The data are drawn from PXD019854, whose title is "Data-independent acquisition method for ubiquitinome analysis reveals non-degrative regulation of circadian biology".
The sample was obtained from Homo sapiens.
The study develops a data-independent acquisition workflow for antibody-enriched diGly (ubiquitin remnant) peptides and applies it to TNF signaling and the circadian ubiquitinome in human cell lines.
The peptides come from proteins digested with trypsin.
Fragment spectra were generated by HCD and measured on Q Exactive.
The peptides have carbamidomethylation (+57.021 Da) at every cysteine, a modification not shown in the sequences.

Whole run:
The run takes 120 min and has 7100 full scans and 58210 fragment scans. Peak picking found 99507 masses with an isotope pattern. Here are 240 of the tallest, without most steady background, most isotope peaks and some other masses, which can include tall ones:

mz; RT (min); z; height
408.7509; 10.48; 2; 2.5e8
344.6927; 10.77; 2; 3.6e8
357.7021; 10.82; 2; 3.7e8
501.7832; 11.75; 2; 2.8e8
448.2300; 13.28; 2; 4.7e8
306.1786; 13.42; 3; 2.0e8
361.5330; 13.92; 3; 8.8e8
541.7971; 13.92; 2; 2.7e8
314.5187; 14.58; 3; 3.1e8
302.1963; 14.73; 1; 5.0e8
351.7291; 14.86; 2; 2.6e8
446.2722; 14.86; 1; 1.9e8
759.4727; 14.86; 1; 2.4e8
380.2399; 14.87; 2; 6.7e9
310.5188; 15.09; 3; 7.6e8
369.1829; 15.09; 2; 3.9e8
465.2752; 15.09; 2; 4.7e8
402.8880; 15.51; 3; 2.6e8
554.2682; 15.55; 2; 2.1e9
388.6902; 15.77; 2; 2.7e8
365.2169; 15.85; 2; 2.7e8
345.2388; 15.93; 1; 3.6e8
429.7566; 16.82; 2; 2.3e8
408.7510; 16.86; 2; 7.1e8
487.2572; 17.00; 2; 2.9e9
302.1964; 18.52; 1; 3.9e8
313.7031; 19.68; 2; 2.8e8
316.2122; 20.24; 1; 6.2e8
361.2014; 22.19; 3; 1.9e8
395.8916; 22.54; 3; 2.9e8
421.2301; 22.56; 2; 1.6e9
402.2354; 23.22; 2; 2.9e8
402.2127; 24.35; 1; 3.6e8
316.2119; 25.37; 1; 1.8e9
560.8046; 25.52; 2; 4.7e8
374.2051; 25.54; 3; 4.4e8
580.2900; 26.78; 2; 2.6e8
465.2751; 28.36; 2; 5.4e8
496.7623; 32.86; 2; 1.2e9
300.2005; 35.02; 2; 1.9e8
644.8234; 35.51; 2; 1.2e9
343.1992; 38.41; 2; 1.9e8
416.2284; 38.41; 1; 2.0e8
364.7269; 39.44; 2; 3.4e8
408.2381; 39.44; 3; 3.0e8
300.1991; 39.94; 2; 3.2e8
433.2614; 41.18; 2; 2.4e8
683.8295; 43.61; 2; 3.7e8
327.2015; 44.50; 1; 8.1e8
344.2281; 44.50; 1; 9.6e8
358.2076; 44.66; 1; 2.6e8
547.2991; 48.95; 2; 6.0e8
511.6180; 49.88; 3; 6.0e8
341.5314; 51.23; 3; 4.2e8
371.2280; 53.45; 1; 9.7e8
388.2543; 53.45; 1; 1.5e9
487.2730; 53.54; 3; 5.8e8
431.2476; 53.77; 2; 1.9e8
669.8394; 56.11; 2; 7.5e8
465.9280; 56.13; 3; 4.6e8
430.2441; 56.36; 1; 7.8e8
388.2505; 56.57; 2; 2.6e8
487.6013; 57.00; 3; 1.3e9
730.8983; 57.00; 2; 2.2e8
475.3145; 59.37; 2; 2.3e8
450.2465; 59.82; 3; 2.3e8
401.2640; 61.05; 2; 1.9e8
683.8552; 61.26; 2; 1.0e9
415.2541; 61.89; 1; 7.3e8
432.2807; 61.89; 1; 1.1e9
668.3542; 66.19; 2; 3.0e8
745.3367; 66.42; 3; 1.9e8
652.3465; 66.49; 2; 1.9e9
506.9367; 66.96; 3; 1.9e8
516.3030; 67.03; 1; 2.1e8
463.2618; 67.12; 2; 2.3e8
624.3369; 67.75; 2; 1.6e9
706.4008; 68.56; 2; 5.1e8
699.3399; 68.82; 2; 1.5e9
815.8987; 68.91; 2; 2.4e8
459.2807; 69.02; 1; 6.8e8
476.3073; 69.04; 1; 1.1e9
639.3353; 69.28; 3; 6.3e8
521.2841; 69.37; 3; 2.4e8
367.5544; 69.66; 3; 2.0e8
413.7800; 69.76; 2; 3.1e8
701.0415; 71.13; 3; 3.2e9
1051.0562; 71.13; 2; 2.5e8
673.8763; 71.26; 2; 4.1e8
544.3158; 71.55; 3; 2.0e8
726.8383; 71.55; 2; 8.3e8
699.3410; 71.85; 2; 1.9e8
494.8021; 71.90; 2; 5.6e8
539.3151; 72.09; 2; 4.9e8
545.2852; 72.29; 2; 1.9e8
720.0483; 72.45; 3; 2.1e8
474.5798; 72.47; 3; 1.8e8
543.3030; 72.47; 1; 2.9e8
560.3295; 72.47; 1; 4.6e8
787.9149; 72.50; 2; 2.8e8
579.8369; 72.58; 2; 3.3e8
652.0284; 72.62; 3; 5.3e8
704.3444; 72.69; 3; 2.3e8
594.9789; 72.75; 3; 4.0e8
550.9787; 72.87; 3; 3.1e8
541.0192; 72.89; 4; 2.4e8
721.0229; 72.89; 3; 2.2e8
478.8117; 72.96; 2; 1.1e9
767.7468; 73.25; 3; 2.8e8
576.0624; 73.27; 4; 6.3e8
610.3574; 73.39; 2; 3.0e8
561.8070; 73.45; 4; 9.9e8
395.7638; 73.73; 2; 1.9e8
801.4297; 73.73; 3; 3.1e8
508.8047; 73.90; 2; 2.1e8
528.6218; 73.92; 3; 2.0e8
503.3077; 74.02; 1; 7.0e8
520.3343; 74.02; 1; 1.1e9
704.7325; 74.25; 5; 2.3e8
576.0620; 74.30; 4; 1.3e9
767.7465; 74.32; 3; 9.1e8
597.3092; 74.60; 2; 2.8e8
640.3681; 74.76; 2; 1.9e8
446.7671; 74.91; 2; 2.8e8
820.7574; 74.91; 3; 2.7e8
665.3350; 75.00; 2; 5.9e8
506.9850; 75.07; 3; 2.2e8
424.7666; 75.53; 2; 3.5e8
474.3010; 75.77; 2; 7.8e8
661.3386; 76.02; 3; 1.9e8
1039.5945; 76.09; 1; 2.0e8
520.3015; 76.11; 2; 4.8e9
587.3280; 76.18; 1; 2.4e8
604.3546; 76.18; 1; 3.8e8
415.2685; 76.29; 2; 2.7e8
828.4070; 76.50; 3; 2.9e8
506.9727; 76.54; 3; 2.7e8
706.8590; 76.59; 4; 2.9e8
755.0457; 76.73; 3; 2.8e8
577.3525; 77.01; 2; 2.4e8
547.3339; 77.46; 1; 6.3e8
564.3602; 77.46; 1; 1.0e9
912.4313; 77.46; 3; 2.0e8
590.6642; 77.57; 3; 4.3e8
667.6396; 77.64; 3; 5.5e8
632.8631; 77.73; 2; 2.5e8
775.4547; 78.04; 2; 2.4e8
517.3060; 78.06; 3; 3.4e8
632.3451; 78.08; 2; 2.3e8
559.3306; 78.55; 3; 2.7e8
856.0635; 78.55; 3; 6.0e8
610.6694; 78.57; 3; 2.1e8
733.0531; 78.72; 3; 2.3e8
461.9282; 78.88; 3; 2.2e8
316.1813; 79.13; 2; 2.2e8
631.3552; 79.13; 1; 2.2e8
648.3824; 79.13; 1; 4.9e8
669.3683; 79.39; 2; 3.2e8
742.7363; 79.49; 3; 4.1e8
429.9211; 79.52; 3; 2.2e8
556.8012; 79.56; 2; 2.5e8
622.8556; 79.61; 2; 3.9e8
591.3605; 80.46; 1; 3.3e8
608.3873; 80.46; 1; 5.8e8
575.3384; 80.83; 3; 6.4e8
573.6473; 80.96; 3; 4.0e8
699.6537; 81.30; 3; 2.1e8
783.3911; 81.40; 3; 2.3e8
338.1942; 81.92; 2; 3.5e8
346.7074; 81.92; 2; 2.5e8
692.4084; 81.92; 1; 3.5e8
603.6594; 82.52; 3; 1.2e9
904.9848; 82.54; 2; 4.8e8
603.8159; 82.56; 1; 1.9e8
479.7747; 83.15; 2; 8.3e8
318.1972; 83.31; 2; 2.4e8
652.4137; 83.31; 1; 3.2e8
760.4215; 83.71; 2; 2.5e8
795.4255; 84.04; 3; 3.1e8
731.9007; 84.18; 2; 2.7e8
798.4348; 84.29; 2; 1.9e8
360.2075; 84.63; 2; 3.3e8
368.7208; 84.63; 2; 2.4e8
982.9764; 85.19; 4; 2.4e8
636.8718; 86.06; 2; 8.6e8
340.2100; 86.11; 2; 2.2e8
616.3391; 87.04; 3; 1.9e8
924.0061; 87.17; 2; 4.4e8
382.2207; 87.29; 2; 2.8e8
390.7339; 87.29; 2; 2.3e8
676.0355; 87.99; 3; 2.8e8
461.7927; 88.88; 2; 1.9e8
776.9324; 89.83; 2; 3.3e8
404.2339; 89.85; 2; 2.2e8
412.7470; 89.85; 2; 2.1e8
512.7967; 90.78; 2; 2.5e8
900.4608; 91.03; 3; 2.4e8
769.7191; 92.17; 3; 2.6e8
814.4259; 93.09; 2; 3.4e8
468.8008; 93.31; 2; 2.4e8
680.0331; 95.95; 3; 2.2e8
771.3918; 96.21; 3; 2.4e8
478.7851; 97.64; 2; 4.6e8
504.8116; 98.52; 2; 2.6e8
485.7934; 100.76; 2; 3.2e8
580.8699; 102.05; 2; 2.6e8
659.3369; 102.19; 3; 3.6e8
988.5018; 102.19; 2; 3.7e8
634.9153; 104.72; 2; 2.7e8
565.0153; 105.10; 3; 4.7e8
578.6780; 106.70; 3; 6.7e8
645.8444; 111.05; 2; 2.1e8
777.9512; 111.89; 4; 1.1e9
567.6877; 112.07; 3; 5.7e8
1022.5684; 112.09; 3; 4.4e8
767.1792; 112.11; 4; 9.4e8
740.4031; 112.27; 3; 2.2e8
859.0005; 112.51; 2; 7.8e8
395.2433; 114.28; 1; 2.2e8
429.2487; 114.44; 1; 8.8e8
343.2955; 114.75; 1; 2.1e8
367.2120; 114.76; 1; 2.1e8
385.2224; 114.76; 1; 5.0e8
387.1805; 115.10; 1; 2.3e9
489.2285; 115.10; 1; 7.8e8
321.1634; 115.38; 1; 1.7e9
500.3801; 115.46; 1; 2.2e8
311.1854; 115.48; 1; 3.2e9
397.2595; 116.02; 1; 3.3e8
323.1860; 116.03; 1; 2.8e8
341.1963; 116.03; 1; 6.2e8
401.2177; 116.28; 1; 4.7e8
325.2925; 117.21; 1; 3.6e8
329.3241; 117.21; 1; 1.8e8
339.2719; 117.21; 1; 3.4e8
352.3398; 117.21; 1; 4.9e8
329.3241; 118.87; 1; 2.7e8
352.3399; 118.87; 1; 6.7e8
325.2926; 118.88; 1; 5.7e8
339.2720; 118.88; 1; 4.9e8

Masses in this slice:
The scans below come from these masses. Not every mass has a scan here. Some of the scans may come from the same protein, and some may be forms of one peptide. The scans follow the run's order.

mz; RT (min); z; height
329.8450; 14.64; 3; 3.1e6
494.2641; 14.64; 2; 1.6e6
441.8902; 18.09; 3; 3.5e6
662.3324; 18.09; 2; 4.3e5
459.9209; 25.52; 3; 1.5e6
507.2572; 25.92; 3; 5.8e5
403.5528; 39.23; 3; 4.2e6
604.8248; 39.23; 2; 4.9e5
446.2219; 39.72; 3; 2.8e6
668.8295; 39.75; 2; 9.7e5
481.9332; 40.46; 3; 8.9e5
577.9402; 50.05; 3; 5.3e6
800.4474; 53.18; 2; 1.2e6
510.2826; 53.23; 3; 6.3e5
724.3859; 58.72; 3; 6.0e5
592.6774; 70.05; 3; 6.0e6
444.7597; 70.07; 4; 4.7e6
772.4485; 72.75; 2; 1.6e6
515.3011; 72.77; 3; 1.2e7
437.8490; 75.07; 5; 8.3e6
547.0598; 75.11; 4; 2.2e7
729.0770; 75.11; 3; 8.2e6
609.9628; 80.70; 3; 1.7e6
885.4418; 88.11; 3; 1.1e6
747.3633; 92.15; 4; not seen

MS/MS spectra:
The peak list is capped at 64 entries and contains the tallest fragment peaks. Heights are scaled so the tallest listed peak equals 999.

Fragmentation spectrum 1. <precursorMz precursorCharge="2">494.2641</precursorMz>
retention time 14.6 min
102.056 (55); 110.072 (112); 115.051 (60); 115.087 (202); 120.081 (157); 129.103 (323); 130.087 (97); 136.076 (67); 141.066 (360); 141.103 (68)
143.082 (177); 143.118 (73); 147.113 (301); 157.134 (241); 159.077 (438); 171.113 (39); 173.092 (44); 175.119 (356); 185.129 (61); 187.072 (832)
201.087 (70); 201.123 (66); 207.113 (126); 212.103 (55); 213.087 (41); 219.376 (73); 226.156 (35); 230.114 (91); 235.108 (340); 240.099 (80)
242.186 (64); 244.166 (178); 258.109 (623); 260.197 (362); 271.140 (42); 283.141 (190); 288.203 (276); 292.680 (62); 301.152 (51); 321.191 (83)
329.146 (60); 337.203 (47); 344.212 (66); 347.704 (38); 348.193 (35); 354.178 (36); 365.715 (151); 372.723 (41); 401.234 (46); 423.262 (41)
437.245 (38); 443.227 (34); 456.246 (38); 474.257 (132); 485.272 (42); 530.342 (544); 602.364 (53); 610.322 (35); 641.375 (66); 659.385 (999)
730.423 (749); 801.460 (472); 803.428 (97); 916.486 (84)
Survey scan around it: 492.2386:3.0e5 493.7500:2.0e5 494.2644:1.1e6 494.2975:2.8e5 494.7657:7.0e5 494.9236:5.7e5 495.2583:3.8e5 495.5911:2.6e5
Ion assignments: 175.119 [y1+] | 288.203 [y2+] | 530.342 [y3+] | 659.385 [y4+] | 730.423 [y5+] | 365.715 [y5++] | 801.460 [y6+] | 401.234 [y6++] | 916.486 [y7+] | 187.072 [b2+] | 258.109 [b3+] | 329.146 [b4+] | 641.375 [y4-H2O+] | 321.191 [y4-H2O++] | 240.099 [b3-H2O+] | 159.077 [a2+] | 230.114 [a3+] | 301.152 [a4+] | 115.087 [int AA-CO] | 143.082 [int AA] | 173.092 [int AE-CO] | 201.087 [int AE] | 443.227 [int AEK[GG]] | 485.272 [int EK[GG]I] | 102.056 [imm(E)]
Suggested sequence: ADAAEK[GG]IR
Certainty: confident
Protein: AN1-type zinc finger protein 6 (ZFAND6, Q6FIF0)

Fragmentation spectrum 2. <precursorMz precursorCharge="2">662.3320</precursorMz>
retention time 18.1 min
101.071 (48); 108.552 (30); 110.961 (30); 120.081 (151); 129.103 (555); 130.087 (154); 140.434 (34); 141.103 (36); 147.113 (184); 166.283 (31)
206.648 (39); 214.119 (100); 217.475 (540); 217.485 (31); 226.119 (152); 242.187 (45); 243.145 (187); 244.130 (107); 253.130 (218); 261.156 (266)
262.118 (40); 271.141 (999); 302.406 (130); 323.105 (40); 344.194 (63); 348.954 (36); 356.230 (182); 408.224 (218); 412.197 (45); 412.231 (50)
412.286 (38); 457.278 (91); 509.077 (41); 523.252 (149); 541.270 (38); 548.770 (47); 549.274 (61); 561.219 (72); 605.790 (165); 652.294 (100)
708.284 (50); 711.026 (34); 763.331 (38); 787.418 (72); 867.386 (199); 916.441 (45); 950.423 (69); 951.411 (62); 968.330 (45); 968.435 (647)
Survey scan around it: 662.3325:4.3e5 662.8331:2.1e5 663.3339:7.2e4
Ion assignments: 147.113 [y1+] | 261.156 [y2+] | 408.224 [y3+] | 523.252 [y4+] | 652.294 [y5+] | 867.386 [y7+] | 968.435 [y8+] | 605.790 [y9++] | 356.230 [b2+] | 457.278 [b3+] | 916.441 [b7+] | 129.103 [y1-H2O+] | 130.087 [y1-NH3+] | 243.145 [y2-H2O+] | 244.130 [y2-NH3+] | 763.331 [y6-NH3+] | 950.423 [y8-H2O+] | 951.411 [y8-NH3+] | 262.118 [int FN] | 344.194 [int K[GG]T] | 101.071 [imm(Q)] | 120.081 [imm(F)]
Suggested sequence: IK[GG]TSQEDFNK
Certainty: confident
Protein: Ankyrin repeat domain-containing protein 26 (ANKRD26, Q9UPS8)

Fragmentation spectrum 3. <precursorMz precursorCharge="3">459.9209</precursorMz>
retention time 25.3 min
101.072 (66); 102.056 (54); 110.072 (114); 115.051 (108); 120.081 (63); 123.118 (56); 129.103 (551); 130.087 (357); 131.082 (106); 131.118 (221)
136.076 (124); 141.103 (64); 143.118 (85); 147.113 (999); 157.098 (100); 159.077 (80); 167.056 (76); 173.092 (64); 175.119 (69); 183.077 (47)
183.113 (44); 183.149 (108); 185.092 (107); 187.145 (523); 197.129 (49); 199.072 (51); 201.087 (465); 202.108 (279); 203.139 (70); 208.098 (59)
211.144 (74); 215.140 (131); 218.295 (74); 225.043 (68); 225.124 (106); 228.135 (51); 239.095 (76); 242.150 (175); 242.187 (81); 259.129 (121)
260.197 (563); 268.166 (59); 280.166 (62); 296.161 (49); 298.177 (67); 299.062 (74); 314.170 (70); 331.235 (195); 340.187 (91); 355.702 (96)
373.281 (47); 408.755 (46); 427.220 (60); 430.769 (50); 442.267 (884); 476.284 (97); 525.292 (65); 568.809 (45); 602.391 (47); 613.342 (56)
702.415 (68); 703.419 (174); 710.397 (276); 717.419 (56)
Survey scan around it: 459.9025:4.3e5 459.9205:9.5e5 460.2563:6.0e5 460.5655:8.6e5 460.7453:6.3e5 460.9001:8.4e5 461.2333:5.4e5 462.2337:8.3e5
Ion assignments: 147.113 [y1+] | 476.284 [y3+] | 613.342 [y4+] | 710.397 [y5+] | 355.702 [y5++] | 525.292 [y8++] | 568.809 [y9++] | 242.150 [b2+] | 129.103 [y1-H2O+] | 130.087 [y1-NH3+] | 225.124 [b2-NH3+] | 280.166 [int SPL-H2O] | 298.177 [int SPL] | 340.187 [int PLE] | 427.220 [int SPLE] | 101.072 [imm(Q)] | 102.056 [imm(E)] | 110.072 [imm(H)]
Suggested sequence: LQSPLEPHSK[GG]K
Certainty: confident
Protein: Ral guanine nucleotide dissociation stimulator-like 2 (RGL2, O15211)

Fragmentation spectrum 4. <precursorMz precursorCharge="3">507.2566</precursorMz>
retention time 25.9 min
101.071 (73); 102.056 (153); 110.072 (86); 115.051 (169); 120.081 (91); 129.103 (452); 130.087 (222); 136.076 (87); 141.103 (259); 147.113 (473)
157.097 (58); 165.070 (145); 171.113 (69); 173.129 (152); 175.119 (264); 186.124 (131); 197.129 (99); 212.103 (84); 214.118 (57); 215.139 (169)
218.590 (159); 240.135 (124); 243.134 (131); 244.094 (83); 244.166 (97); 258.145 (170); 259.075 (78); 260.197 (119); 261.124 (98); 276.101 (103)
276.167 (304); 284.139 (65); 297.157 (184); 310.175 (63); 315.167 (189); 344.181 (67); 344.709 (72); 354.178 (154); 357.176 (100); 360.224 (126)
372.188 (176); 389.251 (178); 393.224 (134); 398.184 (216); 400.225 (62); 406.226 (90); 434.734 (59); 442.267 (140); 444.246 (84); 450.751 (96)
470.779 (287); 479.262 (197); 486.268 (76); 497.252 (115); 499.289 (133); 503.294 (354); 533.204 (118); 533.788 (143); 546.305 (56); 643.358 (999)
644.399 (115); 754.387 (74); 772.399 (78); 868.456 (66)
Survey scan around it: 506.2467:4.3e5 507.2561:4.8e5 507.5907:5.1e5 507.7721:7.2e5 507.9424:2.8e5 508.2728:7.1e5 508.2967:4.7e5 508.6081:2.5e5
Ion assignments: 175.119 [y1+] | 276.167 [y2+] | 389.251 [y3+] | 503.294 [y4+] | 276.101 [b2+] | 533.204 [b4+] | 186.124 [y3-H2O++] | 486.268 [y4-NH3+] | 212.103 [b2-CH4SO+] | 259.075 [b2-NH3+] | 101.071 [imm(Q)] | 102.056 [imm(E)]
Suggested sequence: M[Oxidation]QQELEK[GG]NITR
Certainty: confident
Protein: Ankyrin repeat domain-containing protein 26 (ANKRD26, Q9UPS8)

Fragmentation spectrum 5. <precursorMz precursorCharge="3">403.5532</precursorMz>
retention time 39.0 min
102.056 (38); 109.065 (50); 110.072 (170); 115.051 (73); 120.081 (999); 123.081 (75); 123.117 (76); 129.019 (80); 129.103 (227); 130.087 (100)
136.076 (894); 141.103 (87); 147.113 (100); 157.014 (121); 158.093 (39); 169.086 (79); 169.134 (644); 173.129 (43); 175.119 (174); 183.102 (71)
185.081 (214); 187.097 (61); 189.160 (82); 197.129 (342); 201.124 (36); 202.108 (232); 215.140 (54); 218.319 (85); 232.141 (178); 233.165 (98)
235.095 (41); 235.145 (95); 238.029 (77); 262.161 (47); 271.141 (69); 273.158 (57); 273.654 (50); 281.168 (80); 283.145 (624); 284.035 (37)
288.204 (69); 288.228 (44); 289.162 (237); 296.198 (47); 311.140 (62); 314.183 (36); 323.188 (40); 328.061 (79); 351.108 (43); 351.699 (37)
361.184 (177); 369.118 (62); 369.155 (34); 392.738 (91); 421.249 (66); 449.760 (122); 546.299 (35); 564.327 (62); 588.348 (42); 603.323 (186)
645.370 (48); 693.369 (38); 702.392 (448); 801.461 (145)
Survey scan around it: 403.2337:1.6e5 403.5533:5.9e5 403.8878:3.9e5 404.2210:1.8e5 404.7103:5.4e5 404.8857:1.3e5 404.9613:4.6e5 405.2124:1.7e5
Ion assignments: 175.119 [y1+] | 232.141 [y2+] | 361.184 [y3+] | 603.323 [y4+] | 702.392 [y5+] | 351.699 [y5++] | 801.461 [y6+] | 449.760 [y7++] | 311.140 [b2+] | 158.093 [y1-NH3+] | 283.145 [a2+] | 169.134 [int PV-CO] | 197.129 [int PV] | 296.198 [int PVV] | 102.056 [imm(E)] | 120.081 [imm(F)] | 136.076 [imm(Y)]
Suggested sequence: FYPVVK[GG]EGR
Certainty: confident
Protein: La-related protein 1 (LARP1, Q6PKG0)

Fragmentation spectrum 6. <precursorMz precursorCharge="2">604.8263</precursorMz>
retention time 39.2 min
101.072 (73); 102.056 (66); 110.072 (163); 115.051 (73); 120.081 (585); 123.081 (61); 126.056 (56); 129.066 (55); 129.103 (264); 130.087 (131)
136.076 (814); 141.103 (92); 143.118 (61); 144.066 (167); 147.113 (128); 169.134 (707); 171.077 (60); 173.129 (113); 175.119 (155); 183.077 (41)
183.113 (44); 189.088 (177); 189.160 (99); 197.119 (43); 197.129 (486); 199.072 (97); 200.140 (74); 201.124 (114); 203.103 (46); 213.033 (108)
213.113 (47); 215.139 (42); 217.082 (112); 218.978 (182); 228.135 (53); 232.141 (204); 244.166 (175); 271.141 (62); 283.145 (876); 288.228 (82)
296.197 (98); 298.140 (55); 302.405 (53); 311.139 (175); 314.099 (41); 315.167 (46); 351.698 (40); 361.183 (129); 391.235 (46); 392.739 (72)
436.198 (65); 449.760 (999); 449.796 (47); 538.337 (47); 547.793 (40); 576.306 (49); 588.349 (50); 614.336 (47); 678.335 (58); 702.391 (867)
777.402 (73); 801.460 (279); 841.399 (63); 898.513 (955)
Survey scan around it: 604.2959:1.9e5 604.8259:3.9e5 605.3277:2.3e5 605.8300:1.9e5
Same neutral mass as scan 5, at another charge and at about the same time. The peaks in common include that scan's b2+, y1+, y2+, y3+, y5+, y5++, y6+ and y7++.
Ion assignments: 175.119 [y1+] | 232.141 [y2+] | 361.183 [y3+] | 702.391 [y5+] | 351.698 [y5++] | 801.460 [y6+] | 898.513 [y7+] | 449.760 [y7++] | 311.139 [b2+] | 283.145 [a2+] | 169.134 [int PV-CO] | 197.129 [int PV] | 296.197 [int PVV] | 538.337 [int PVVK[GG]] | 102.056 [imm(E)] | 120.081 [imm(F)] | 136.076 [imm(Y)]
Suggested sequence: FYPVVK[GG]EGR
Certainty: confident
Protein: La-related protein 1 (LARP1, Q6PKG0)

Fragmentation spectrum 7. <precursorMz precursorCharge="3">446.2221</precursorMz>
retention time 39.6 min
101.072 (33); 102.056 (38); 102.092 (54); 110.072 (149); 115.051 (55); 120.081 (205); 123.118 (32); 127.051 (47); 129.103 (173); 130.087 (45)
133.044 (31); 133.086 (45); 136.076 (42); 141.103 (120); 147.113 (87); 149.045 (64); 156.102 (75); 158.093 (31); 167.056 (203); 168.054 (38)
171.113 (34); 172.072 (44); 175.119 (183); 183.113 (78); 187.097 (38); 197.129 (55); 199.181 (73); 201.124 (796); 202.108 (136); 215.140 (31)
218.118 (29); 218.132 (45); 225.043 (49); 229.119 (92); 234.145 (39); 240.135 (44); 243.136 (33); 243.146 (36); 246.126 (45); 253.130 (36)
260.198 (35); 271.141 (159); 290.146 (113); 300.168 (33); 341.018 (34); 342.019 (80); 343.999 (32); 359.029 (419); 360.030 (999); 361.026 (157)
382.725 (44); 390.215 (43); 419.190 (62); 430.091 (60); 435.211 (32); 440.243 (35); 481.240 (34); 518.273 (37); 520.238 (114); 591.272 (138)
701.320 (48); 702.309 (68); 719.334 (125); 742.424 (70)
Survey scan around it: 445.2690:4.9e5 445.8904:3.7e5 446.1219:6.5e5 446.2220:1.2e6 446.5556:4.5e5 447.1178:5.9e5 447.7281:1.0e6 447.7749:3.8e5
Ion assignments: 175.119 [y1+] | 290.146 [y2+] | 419.190 [y3+] | 520.238 [y4+] | 591.272 [y5+] | 719.334 [y6+] | 481.240 [y7++] | 229.119 [b2+] | 158.093 [y1-NH3+] | 701.320 [y6-H2O+] | 702.309 [y6-NH3+] | 201.124 [a2+] | 518.273 [int FK[GG]Q] | 101.072 [imm(Q)] | 102.056 [imm(E)] | 120.081 [imm(F)]
Suggested sequence: DIFK[GG]QATEDR
Certainty: confident
Protein: Histone acetyltransferase p300 (EP300, Q09472) (or a close relative)

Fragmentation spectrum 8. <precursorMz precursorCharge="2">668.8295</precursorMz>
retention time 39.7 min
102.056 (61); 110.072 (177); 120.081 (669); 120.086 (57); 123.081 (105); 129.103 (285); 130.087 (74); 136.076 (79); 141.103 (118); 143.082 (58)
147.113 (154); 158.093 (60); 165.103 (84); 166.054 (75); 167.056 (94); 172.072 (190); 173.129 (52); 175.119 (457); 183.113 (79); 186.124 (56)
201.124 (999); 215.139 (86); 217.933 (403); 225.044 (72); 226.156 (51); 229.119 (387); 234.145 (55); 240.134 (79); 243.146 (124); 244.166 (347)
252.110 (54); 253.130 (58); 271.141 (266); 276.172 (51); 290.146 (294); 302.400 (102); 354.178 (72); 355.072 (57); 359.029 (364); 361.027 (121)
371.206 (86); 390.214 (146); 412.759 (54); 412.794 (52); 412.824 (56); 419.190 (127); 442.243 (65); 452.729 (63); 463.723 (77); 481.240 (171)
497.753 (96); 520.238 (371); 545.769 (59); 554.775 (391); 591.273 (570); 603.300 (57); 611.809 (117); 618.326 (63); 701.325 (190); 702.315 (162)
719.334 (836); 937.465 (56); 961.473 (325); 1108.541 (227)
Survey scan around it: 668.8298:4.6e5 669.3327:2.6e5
Same neutral mass as scan 7, in a different charge state and at about the same time. Shared peaks include scan 7's b2+, y1+, y2+, y3+, y4+, y5+, y6+ and y7++.
Ion assignments: 175.119 [y1+] | 290.146 [y2+] | 419.190 [y3+] | 520.238 [y4+] | 591.273 [y5+] | 719.334 [y6+] | 961.473 [y7+] | 481.240 [y7++] | 1108.541 [y8+] | 554.775 [y8++] | 229.119 [b2+] | 618.326 [b4+] | 158.093 [y1-NH3+] | 701.325 [y6-H2O+] | 545.769 [y8-H2O++] | 201.124 [a2+] | 371.206 [int K[GG]Q] | 390.214 [int FK[GG]] | 442.243 [int K[GG]QA] | 102.056 [imm(E)] | 120.081 [imm(F)]
Suggested sequence: DIFK[GG]QATEDR
Certainty: confident
Protein: Histone acetyltransferase p300 (EP300, Q09472) (or a close relative)

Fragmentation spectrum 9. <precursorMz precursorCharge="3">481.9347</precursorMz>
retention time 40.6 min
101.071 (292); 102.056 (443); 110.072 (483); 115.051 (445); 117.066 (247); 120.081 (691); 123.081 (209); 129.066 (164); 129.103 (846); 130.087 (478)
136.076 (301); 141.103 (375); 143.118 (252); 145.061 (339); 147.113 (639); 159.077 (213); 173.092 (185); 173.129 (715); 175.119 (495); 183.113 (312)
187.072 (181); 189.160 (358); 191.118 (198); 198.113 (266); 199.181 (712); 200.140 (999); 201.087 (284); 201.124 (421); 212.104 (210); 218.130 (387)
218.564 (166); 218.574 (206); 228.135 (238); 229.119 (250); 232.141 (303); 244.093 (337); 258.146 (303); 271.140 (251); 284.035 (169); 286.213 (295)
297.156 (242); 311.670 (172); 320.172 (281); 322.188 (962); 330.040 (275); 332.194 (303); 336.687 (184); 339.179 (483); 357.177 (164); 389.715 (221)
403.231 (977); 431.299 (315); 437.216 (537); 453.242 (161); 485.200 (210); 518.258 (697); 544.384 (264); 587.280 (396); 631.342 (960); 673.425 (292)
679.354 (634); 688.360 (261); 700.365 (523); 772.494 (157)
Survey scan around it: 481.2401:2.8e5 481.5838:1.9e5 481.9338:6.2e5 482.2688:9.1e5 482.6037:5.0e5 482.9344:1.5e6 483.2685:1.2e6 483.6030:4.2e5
Ion assignments: 147.113 [y1+] | 332.194 [y3+] | 403.231 [y4+] | 518.258 [y5+] | 631.342 [y6+] | 587.280 [b4+] | 700.365 [b5+] | 129.103 [y1-H2O+] | 130.087 [y1-NH3+] | 258.146 [y2-NH3+] | 244.093 [int DAG] | 357.177 [int DQL] | 101.071 [imm(Q)]
Suggested sequence: TK[GG]DQLIIDAGQK
Certainty: confident
Protein: N-acetyltransferase ESCO2 (ESCO2, Q56NI9)

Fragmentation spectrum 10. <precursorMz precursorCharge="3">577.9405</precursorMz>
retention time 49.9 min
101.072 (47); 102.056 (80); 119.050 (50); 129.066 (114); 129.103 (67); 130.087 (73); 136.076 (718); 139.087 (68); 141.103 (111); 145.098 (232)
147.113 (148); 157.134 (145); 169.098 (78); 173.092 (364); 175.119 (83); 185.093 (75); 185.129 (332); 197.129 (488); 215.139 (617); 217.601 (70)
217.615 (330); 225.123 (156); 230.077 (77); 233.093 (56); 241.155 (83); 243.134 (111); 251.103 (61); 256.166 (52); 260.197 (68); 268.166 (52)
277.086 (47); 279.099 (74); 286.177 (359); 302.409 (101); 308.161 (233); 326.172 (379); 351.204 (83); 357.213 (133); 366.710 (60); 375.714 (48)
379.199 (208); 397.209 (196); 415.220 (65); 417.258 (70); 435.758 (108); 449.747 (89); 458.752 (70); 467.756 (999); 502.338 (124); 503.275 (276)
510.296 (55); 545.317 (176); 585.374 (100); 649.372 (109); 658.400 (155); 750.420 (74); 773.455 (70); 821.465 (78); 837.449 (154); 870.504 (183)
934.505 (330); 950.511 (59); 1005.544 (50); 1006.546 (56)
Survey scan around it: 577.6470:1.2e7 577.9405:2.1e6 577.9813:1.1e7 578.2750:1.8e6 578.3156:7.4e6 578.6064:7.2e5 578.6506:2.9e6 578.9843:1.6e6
Ion assignments: 175.119 [y1+] | 417.258 [y2+] | 545.317 [y3+] | 658.400 [y4+] | 821.465 [y5+] | 950.511 [y6+] | 279.099 [b2+] | 251.103 [a2+] | 101.072 [imm(Q)] | 102.056 [imm(E)] | 136.076 [imm(Y)]
Suggested sequence: YDNLEM[Oxidation]EYLQK[GG]R
Certainty: fairly confident
Protein: Nuclear pore complex protein Nup133 (NUP133, Q8WUM0)

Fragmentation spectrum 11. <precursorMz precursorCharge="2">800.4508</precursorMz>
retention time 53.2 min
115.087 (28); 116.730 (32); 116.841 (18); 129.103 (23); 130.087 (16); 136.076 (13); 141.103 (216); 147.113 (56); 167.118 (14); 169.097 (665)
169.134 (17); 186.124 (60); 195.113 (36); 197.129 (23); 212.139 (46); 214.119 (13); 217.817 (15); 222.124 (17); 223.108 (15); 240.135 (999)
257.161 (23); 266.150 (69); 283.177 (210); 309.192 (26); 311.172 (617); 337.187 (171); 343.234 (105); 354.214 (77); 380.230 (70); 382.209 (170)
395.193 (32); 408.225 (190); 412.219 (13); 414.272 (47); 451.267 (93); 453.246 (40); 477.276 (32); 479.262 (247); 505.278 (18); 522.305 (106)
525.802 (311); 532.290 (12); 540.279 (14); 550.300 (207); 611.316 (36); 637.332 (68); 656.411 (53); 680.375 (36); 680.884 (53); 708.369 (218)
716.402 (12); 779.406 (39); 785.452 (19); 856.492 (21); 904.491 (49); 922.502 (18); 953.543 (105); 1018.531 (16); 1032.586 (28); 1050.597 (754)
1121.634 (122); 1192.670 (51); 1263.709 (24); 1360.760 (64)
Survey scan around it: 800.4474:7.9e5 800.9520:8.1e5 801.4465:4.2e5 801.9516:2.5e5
Ion assignments: 147.113 [y1+] | 343.234 [y3+] | 414.272 [y4+] | 656.411 [y5+] | 785.452 [y6+] | 856.492 [y7+] | 953.543 [y8+] | 477.276 [y8++] | 1050.597 [y9+] | 525.802 [y9++] | 1121.634 [y10+] | 1192.670 [y11+] | 1263.709 [y12+] | 1360.760 [y13+] | 680.884 [y13++] | 716.402 [y14++] | 169.097 [b2+] | 240.135 [b3+] | 337.187 [b4+] | 408.225 [b5+] | 479.262 [b6+] | 550.300 [b7+] | 129.103 [y1-H2O+] | 130.087 [y1-NH3+] | 1032.586 [y9-H2O+] | 222.124 [b3-H2O+] | 532.290 [b7-H2O+] | 141.103 [a2+] | 212.139 [a3+] | 309.192 [a4+] | 380.230 [a5+] | 451.267 [a6+] | 522.305 [a7+] | 167.118 [int PP-CO] | 169.134 [int PV-CO] | 195.113 [int PP] | 197.129 [int PV] | 214.119 [int AAA] | 266.150 [int APP] | 311.172 [int AAPA] | 395.193 [int PPAE] | 505.278 [int PAAAPP] | 540.279 [int PAEK[GG]] | 611.316 [int PAEK[GG]A] | 637.332 [int PPAEK[GG]] | 708.369 [int PPAEK[GG]A]
Suggested sequence: PAAPAAAPPAEK[GG]APVK
Certainty: confident
Protein: Histone H1.2 (H1-2, P16403)

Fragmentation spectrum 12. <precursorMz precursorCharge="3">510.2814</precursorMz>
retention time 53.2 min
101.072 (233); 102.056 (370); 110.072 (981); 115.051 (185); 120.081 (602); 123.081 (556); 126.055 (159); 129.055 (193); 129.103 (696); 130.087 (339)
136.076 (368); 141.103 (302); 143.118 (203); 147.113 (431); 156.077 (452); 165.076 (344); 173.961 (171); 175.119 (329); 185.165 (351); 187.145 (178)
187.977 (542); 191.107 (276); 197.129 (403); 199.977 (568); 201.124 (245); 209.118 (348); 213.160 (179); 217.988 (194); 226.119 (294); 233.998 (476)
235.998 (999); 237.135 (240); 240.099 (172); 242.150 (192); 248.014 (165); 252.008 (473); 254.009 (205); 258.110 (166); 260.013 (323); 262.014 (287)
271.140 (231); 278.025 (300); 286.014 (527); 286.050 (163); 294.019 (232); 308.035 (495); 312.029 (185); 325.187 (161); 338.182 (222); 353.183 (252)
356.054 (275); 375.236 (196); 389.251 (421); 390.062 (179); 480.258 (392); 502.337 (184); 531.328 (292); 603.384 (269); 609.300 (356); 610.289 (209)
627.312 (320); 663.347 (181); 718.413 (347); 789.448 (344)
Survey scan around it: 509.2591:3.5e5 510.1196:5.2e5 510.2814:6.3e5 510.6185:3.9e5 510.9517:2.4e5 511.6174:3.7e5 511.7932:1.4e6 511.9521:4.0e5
Ion assignments: 147.113 [y1+] | 389.251 [y2+] | 502.337 [y3+] | 603.384 [y4+] | 718.413 [y5+] | 789.448 [y6+] | 242.150 [b2+] | 627.312 [b5+] | 129.103 [y1-H2O+] | 130.087 [y1-NH3+] | 353.183 [b3-NH3+] | 480.258 [b4-H2O+] | 609.300 [b5-H2O+] | 610.289 [b5-NH3+] | 101.072 [a1+] | 102.056 [imm(E)]
Suggested sequence: QLQQELADTLK[GG]K
Certainty: confident
Protein: Ankyrin repeat domain-containing protein 26 (ANKRD26, Q9UPS8)

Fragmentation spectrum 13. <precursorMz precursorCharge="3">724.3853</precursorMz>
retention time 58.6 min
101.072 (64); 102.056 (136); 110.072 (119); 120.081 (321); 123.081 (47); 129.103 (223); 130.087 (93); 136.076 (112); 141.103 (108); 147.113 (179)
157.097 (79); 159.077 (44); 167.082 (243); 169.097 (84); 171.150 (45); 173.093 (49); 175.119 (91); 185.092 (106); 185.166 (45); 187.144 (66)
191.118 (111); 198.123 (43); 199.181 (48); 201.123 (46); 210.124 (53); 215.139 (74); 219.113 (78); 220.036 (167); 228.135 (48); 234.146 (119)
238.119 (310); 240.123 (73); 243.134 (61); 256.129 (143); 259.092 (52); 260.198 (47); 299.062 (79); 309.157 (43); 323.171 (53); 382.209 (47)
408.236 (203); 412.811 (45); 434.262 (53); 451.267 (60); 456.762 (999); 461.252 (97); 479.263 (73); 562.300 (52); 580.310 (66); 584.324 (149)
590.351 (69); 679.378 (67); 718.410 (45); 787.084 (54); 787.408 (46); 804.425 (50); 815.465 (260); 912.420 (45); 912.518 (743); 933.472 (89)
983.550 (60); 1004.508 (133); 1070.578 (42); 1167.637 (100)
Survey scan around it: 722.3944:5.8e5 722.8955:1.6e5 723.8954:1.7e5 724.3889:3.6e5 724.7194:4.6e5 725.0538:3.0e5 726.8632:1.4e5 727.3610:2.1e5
Ion assignments: 147.113 [y1+] | 234.146 [y2+] | 434.262 [y4+] | 590.351 [y6+] | 718.410 [y7+] | 815.465 [y8+] | 408.236 [y8++] | 912.518 [y9+] | 456.762 [y9++] | 983.550 [y10+] | 1070.578 [y11+] | 1167.637 [y12+] | 584.324 [y12++] | 219.113 [b2+] | 461.252 [b3+] | 562.300 [b4+] | 804.425 [b6+] | 933.472 [b7+] | 1004.508 [b8+] | 129.103 [y1-H2O+] | 130.087 [y1-NH3+] | 787.408 [b6-NH3+] | 191.118 [a2+] | 141.103 [int AP-CO] | 157.097 [int GV] | 159.077 [int SA] | 167.082 [int PS-H2O] | 169.097 [int AP] | 185.092 [int PS] | 187.144 [int TL-CO] | 201.123 [int VT] | 215.139 [int TL] | 238.119 [int APS-H2O] | 243.134 [int LE] | 256.129 [int APS] | 259.092 [int EE] | 323.171 [int PPQ] | 382.209 [int PQGV] | 479.263 [int PPQGV] | 580.310 [int PPQGVT] | 101.072 [imm(Q)] | 102.056 [imm(E)] | 120.081 [imm(F)]
Suggested sequence: FAK[GG]TLEEAPSAPPQGVTVSK
Certainty: confident
Protein: Roundabout homolog 1 (ROBO1, Q9Y6N7)

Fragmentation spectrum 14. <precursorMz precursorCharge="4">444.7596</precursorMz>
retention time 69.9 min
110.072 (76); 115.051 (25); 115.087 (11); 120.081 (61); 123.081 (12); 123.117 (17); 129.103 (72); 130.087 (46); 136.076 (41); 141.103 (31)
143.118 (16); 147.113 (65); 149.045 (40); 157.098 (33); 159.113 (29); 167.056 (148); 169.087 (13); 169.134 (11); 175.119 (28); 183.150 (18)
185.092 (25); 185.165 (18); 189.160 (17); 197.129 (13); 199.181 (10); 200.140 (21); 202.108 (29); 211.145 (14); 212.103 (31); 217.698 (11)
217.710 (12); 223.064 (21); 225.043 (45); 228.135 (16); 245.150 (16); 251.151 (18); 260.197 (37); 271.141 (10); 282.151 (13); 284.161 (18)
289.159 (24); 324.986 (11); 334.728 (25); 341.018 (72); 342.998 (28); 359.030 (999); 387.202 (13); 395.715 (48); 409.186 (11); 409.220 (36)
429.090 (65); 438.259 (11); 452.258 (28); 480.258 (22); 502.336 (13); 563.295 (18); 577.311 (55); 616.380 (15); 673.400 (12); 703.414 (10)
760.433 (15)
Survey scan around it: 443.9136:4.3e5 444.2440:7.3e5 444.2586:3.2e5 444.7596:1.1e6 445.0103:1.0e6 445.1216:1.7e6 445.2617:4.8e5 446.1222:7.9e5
Ion assignments: 147.113 [y1+] | 260.197 [y2+] | 502.336 [y3+] | 616.380 [y4+] | 673.400 [y5+] | 760.433 [y6+] | 211.145 [b2+] | 452.258 [b8++] | 129.103 [y1-H2O+] | 130.087 [y1-NH3+] | 183.150 [a2+] | 110.072 [imm(H)]
Suggested sequence: LPNLTHLNLSGNK[GG]LK
Certainty: fairly confident
Protein: Acidic leucine-rich nuclear phosphoprotein 32 family member B (ANP32B, Q92688)

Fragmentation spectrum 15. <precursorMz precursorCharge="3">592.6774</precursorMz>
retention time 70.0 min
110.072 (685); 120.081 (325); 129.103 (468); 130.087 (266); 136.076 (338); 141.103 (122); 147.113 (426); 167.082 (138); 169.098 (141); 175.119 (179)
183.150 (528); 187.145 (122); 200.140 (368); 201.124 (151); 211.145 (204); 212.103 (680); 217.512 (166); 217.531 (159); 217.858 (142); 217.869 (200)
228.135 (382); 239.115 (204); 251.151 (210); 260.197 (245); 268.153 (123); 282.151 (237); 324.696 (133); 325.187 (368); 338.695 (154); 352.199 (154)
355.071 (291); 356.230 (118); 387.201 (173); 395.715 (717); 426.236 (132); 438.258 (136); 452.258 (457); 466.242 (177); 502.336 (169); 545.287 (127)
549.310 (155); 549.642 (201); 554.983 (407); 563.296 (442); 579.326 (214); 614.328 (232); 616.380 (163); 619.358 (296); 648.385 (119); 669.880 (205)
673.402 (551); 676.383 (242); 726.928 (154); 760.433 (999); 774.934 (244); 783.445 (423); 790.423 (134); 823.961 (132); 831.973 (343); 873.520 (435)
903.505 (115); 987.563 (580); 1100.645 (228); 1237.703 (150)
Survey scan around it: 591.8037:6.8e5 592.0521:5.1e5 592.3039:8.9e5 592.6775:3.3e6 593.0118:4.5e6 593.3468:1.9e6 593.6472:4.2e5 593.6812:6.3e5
The same neutral mass as scan 14, in a different charge state and at about the same time. The peaks in common include scan 14's b2+, b8++, y1+, y2+, y3+, y4+, y5+ and y6+.
Ion assignments: 147.113 [y1+] | 260.197 [y2+] | 502.336 [y3+] | 616.380 [y4+] | 673.402 [y5+] | 760.433 [y6+] | 873.520 [y7+] | 987.563 [y8+] | 1100.645 [y9+] | 1237.703 [y10+] | 619.358 [y10++] | 669.880 [y11++] | 783.445 [y13++] | 831.973 [y14++] | 554.983 [y14+++] | 211.145 [b2+] | 325.187 [b3+] | 676.383 [b6+] | 338.695 [b6++] | 903.505 [b8+] | 452.258 [b8++] | 129.103 [y1-H2O+] | 130.087 [y1-NH3+] | 774.934 [y13-NH3++] | 183.150 [a2+] | 648.385 [a6+] | 200.140 [int NL-CO] | 201.124 [int LS] | 212.103 [int PN] | 228.135 [int NL] | 239.115 [int TH] | 251.151 [int HL] | 352.199 [int LTH] | 356.230 [int K[GG]L] | 426.236 [int PNLT] | 466.242 [int NLTH] | 563.296 [int PNLTH] | 110.072 [imm(H)]
Suggested sequence: LPNLTHLNLSGNK[GG]LK
Certainty: confident
Protein: Acidic leucine-rich nuclear phosphoprotein 32 family member B (ANP32B, Q92688)

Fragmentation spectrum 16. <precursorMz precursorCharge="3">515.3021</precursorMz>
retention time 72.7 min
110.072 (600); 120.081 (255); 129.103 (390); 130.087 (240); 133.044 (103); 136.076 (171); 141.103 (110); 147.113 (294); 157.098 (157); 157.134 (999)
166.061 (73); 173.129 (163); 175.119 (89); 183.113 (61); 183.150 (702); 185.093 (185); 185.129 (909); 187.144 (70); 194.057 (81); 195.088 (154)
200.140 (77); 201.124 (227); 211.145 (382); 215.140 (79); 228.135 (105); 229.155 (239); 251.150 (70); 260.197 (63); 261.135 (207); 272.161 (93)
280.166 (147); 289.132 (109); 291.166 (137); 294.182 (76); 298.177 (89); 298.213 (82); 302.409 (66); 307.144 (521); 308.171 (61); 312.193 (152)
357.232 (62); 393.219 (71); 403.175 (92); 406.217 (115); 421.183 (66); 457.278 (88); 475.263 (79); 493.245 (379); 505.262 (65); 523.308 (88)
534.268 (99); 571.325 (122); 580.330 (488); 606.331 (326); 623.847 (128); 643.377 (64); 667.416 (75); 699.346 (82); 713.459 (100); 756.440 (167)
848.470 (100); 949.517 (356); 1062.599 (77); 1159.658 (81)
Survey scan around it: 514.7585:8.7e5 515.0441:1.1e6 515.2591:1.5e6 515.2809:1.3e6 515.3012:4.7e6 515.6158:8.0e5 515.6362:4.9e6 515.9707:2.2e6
Ion assignments: 147.113 [y1+] | 307.144 [y2+] | 406.217 [y3+] | 493.245 [y4+] | 606.331 [y5+] | 848.470 [y6+] | 949.517 [y7+] | 475.263 [y7++] | 1062.599 [y8+] | 1159.658 [y9+] | 580.330 [y9++] | 623.847 [y10++] | 185.129 [b2+] | 298.213 [b3+] | 129.103 [y1-H2O+] | 130.087 [y1-NH3+] | 289.132 [y2-H2O+] | 571.325 [y9-H2O++] | 157.134 [a2+] | 157.098 [int SP-CO] | 173.129 [int LS-CO] | 183.113 [int LS-H2O] | 183.150 [int PI-CO] | 185.093 [int SP] | 187.144 [int IT-CO] | 201.124 [int LS] | 211.145 [int PI] | 215.140 [int IT] | 272.161 [int ALS] | 280.166 [int LSP-H2O] | 294.182 [int PIT-H2O] | 298.177 [int LSP] | 312.193 [int PIT] | 457.278 [int ITK[GG]] | 667.416 [int PITK[GG]L] | 133.044 [imm(C(cam))]
Suggested sequence: IALSPITK[GG]LSVCK
Certainty: confident
Protein: Nuclear pore complex protein Nup133 (NUP133, Q8WUM0)

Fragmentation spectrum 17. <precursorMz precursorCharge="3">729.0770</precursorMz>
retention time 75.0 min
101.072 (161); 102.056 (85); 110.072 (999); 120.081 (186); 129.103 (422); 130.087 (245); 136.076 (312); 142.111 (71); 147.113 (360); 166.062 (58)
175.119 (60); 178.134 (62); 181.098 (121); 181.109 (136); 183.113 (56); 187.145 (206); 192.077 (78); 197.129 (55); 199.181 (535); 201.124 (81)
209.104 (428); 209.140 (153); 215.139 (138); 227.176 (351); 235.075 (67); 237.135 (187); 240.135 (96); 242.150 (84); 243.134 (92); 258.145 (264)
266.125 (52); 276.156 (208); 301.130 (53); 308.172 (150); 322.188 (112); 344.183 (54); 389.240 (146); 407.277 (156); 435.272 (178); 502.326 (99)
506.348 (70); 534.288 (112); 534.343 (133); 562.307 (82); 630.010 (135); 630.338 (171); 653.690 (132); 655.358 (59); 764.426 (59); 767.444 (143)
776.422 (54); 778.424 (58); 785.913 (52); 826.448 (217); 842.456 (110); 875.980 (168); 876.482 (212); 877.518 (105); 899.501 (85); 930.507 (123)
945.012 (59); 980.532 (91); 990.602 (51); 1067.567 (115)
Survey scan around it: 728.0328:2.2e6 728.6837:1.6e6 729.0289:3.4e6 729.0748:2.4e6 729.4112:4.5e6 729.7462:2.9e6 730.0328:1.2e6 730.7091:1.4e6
Ion assignments: 147.113 [y1+] | 276.156 [y2+] | 389.240 [y3+] | 502.326 [y4+] | 767.444 [y6+] | 930.507 [y7+] | 1067.567 [y8+] | 534.288 [y8++] | 826.448 [y13++] | 875.980 [y14++] | 630.010 [y15+++] | 653.690 [y16+++] | 227.176 [b2+] | 435.272 [b4+] | 534.343 [b5+] | 877.518 [b8+] | 990.602 [b9+] | 778.424 [b13++] | 842.456 [b14++] | 129.103 [y1-H2O+] | 130.087 [y1-NH3+] | 258.145 [y2-H2O+] | 199.181 [a2+] | 407.277 [a4+] | 506.348 [a5+] | 181.109 [int AH-CO] | 183.113 [int VT-H2O] | 187.145 [int TL-CO] | 197.129 [int TL-H2O] | 201.124 [int VT] | 209.104 [int AH] | 209.140 [int HV-CO] | 215.139 [int TL] | 237.135 [int HV] | 242.150 [int LQ] | 243.134 [int LE] | 266.125 [int QH] | 301.130 [int HY] | 308.172 [int AHV] | 322.188 [int LAH] | 344.183 [int TLE] | 101.072 [imm(Q)] | 102.056 [imm(E)] | 110.072 [imm(H)] | 136.076 [imm(Y)] | 876.482 [y14++ isotope]
Suggested sequence: LLAHVTLELQHYHQLLEK
Certainty: confident
Protein: Methionine--tRNA ligase, cytoplasmic (MARS1, P56192)

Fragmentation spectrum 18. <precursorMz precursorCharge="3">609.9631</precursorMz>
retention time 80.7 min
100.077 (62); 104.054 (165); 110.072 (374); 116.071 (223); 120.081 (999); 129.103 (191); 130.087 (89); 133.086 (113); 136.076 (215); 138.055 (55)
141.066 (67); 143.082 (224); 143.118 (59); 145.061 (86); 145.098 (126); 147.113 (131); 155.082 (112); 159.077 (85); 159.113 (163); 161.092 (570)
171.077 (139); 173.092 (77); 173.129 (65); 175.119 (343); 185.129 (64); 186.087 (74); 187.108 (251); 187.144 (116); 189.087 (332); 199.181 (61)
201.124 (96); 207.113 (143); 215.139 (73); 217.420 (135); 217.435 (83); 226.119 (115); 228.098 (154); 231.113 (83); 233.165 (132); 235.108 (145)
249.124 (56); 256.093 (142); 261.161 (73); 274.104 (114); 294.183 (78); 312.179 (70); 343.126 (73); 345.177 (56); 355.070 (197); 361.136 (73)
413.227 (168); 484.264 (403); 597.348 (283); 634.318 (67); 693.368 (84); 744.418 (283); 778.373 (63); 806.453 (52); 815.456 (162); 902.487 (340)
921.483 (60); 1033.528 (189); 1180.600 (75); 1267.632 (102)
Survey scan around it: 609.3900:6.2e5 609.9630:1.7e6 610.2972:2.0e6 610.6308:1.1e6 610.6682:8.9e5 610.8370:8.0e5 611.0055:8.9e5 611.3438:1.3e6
Ion assignments: 175.119 [y1+] | 312.179 [y2+] | 413.227 [y3+] | 484.264 [y4+] | 597.348 [y5+] | 744.418 [y6+] | 815.456 [y7+] | 902.487 [y8+] | 1033.528 [y9+] | 1180.600 [y10+] | 1267.632 [y11+] | 634.318 [y11++] | 189.087 [b2+] | 171.077 [b2-H2O+] | 228.098 [b3-H2O+] | 161.092 [a2+] | 141.066 [int GT-H2O] | 145.061 [int SG] | 145.098 [int AT-CO] | 155.082 [int AT-H2O] | 159.077 [int GT] | 159.113 [int VS-CO] | 173.092 [int AT] | 185.129 [int LA] | 187.108 [int VS] | 207.113 [int SF-CO] | 233.165 [int FL-CO] | 235.108 [int SF] | 256.093 [int GTD-H2O] | 261.161 [int FL] | 274.104 [int GTD] | 361.136 [int SGTD] | 104.054 [imm(M)] | 110.072 [imm(H)] | 120.081 [imm(F)]
Suggested sequence: TSGTDVSFMSAFLATHR
Certainty: confident
Protein: Ral guanine nucleotide dissociation stimulator-like 2 (RGL2, O15211)

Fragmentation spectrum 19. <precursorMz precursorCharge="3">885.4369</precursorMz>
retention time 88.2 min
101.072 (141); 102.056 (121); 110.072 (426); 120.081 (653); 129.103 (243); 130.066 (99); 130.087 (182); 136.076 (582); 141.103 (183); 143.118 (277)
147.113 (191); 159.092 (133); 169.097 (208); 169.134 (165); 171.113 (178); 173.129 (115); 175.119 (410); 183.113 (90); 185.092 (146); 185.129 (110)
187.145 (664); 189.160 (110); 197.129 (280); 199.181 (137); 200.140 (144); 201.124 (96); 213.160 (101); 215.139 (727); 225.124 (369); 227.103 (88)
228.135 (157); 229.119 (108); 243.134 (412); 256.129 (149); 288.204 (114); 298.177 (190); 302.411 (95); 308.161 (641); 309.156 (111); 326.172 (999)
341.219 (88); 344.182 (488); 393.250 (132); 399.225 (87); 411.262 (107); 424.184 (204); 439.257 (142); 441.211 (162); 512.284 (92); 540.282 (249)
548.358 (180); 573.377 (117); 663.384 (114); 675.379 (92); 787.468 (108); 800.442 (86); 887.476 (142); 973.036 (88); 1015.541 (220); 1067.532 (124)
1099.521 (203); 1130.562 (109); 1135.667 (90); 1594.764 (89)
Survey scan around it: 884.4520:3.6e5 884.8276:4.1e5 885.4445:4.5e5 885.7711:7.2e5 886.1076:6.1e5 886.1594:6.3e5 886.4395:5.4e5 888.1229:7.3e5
Ion assignments: 175.119 [y1+] | 288.204 [y2+] | 548.358 [y4+] | 663.384 [y5+] | 800.442 [y6+] | 887.476 [y7+] | 1015.541 [y9+] | 1130.562 [y10+] | 1099.521 [y20++] | 243.134 [b2+] | 344.182 [b3+] | 1594.764 [y14-CH4SO+] | 225.124 [b2-H2O+] | 326.172 [b3-H2O+] | 439.257 [b4-H2O+] | 102.056 [a1+] | 215.139 [a2+] | 141.103 [int PA-CO] | 169.097 [int PA] | 256.129 [int PAS] | 441.211 [int PASAN] | 540.282 [int PASANV] | 110.072 [imm(H)] | 120.081 [imm(F)] | 136.076 [imm(Y)]
Suggested sequence: ELTIPASANVFYAM[Oxidation]DGASHDFLLR
Certainty: fairly confident
Protein: Ral guanine nucleotide dissociation stimulator-like 2 (RGL2, O15211)

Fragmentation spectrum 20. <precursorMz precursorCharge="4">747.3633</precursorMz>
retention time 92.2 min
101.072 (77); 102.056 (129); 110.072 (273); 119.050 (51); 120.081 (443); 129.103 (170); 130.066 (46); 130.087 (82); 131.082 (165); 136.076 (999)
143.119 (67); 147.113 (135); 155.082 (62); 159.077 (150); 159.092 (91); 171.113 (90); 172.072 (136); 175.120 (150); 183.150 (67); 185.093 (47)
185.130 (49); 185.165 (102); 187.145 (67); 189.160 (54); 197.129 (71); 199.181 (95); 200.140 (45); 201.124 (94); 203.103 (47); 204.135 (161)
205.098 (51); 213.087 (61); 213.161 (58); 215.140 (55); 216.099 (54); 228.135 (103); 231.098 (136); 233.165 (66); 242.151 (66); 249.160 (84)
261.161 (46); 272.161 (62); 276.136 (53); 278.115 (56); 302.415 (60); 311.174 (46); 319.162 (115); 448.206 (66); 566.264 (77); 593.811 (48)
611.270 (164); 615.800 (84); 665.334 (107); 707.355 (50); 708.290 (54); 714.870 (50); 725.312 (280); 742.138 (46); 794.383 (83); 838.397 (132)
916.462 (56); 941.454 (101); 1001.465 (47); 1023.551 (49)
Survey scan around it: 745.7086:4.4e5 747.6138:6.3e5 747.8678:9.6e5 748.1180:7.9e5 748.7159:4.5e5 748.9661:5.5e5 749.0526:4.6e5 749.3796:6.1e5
Ion assignments: 147.113 [y1+] | 204.135 [y2+] | 319.162 [y3+] | 448.206 [y4+] | 611.270 [y5+] | 725.312 [y6+] | 838.397 [y7+] | 1001.465 [y8+] | 159.077 [b2+] | 272.161 [b3+] | 129.103 [y1-H2O+] | 130.087 [y1-NH3+] | 708.290 [y6-NH3+] | 311.174 [b4-H2O+] | 131.082 [a2+] | 143.119 [int LG-CO] | 171.113 [int LG] | 185.130 [int AL] | 185.165 [int LV-CO] | 187.145 [int TL-CO] | 197.129 [int TL-H2O] | 200.140 [int LN-CO] | 203.103 [int TE-CO] | 213.087 [int TE-H2O] | 213.161 [int LV] | 215.140 [int TL] | 228.135 [int LN] | 231.098 [int TE] | 242.151 [int ALG] | 278.115 [int NY] | 102.056 [imm(E)] | 110.072 [imm(H)] | 136.076 [imm(Y)]
Suggested sequence: SALGAEDNYTLVSHLIATEYLNYEDGK
Certainty: fairly confident
Protein: Methionine--tRNA ligase, cytoplasmic (MARS1, P56192)

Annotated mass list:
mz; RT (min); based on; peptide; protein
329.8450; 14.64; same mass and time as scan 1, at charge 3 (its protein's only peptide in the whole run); ADAAEK[GG]IR; ZFAND6 (rests on one peptide)
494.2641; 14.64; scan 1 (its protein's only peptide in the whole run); ADAAEK[GG]IR; ZFAND6 (rests on one peptide)
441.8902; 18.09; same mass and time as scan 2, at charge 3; IK[GG]TSQEDFNK; ANKRD26
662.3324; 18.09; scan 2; IK[GG]TSQEDFNK; ANKRD26
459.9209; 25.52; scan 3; LQSPLEPHSK[GG]K; RGL2
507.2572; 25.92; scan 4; M[Oxidation]QQELEK[GG]NITR; ANKRD26
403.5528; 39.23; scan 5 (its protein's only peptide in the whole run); FYPVVK[GG]EGR; LARP1 (rests on one peptide)
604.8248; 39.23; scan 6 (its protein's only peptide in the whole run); FYPVVK[GG]EGR; LARP1 (rests on one peptide)
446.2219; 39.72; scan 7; DIFK[GG]QATEDR; EP300 (or a close relative)
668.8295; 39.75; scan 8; DIFK[GG]QATEDR; EP300 (or a close relative)
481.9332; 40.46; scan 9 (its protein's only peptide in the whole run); TK[GG]DQLIIDAGQK; ESCO2 (rests on one peptide)
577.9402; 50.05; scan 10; YDNLEM[Oxidation]EYLQK[GG]R; NUP133
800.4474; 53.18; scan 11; PAAPAAAPPAEK[GG]APVK; H1-2
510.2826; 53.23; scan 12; QLQQELADTLK[GG]K; ANKRD26
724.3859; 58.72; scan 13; FAK[GG]TLEEAPSAPPQGVTVSK; ROBO1
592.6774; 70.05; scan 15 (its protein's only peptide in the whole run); LPNLTHLNLSGNK[GG]LK; ANP32B (rests on one peptide)
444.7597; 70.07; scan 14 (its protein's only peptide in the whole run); LPNLTHLNLSGNK[GG]LK; ANP32B (rests on one peptide)
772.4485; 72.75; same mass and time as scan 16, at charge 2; IALSPITK[GG]LSVCK; NUP133
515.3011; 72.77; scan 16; IALSPITK[GG]LSVCK; NUP133
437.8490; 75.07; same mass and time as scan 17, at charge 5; LLAHVTLELQHYHQLLEK; MARS1
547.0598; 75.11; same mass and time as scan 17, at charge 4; LLAHVTLELQHYHQLLEK; MARS1
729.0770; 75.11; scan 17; LLAHVTLELQHYHQLLEK; MARS1
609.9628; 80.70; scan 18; TSGTDVSFMSAFLATHR; RGL2
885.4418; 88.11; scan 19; ELTIPASANVFYAM[Oxidation]DGASHDFLLR; RGL2
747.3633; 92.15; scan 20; SALGAEDNYTLVSHLIATEYLNYEDGK; MARS1

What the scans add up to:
- Scans 2, 4 and 12: 3 peptides of Ankyrin repeat domain-containing protein 26 (ANKRD26, Q9UPS8). These scans cover residues 1223-1234, 1540-1549 and 1652-1662 of its 1710 residues.
- Scans 3, 18 and 19: 3 peptides of Ral guanine nucleotide dissociation stimulator-like 2 (RGL2, O15211). These scans cover residues 109-125, 407-417 and 708-731 of its 777 residues.
- Scans 10 and 16: 2 peptides of Nuclear pore complex protein Nup133 (NUP133, Q8WUM0). These scans cover residues 128-140 and 832-843 of its 1156 residues.
- Scans 17 and 20: 2 peptides of Methionine--tRNA ligase, cytoplasmic (MARS1, P56192). These scans cover residues 567-593 and 681-698 of its 900 residues.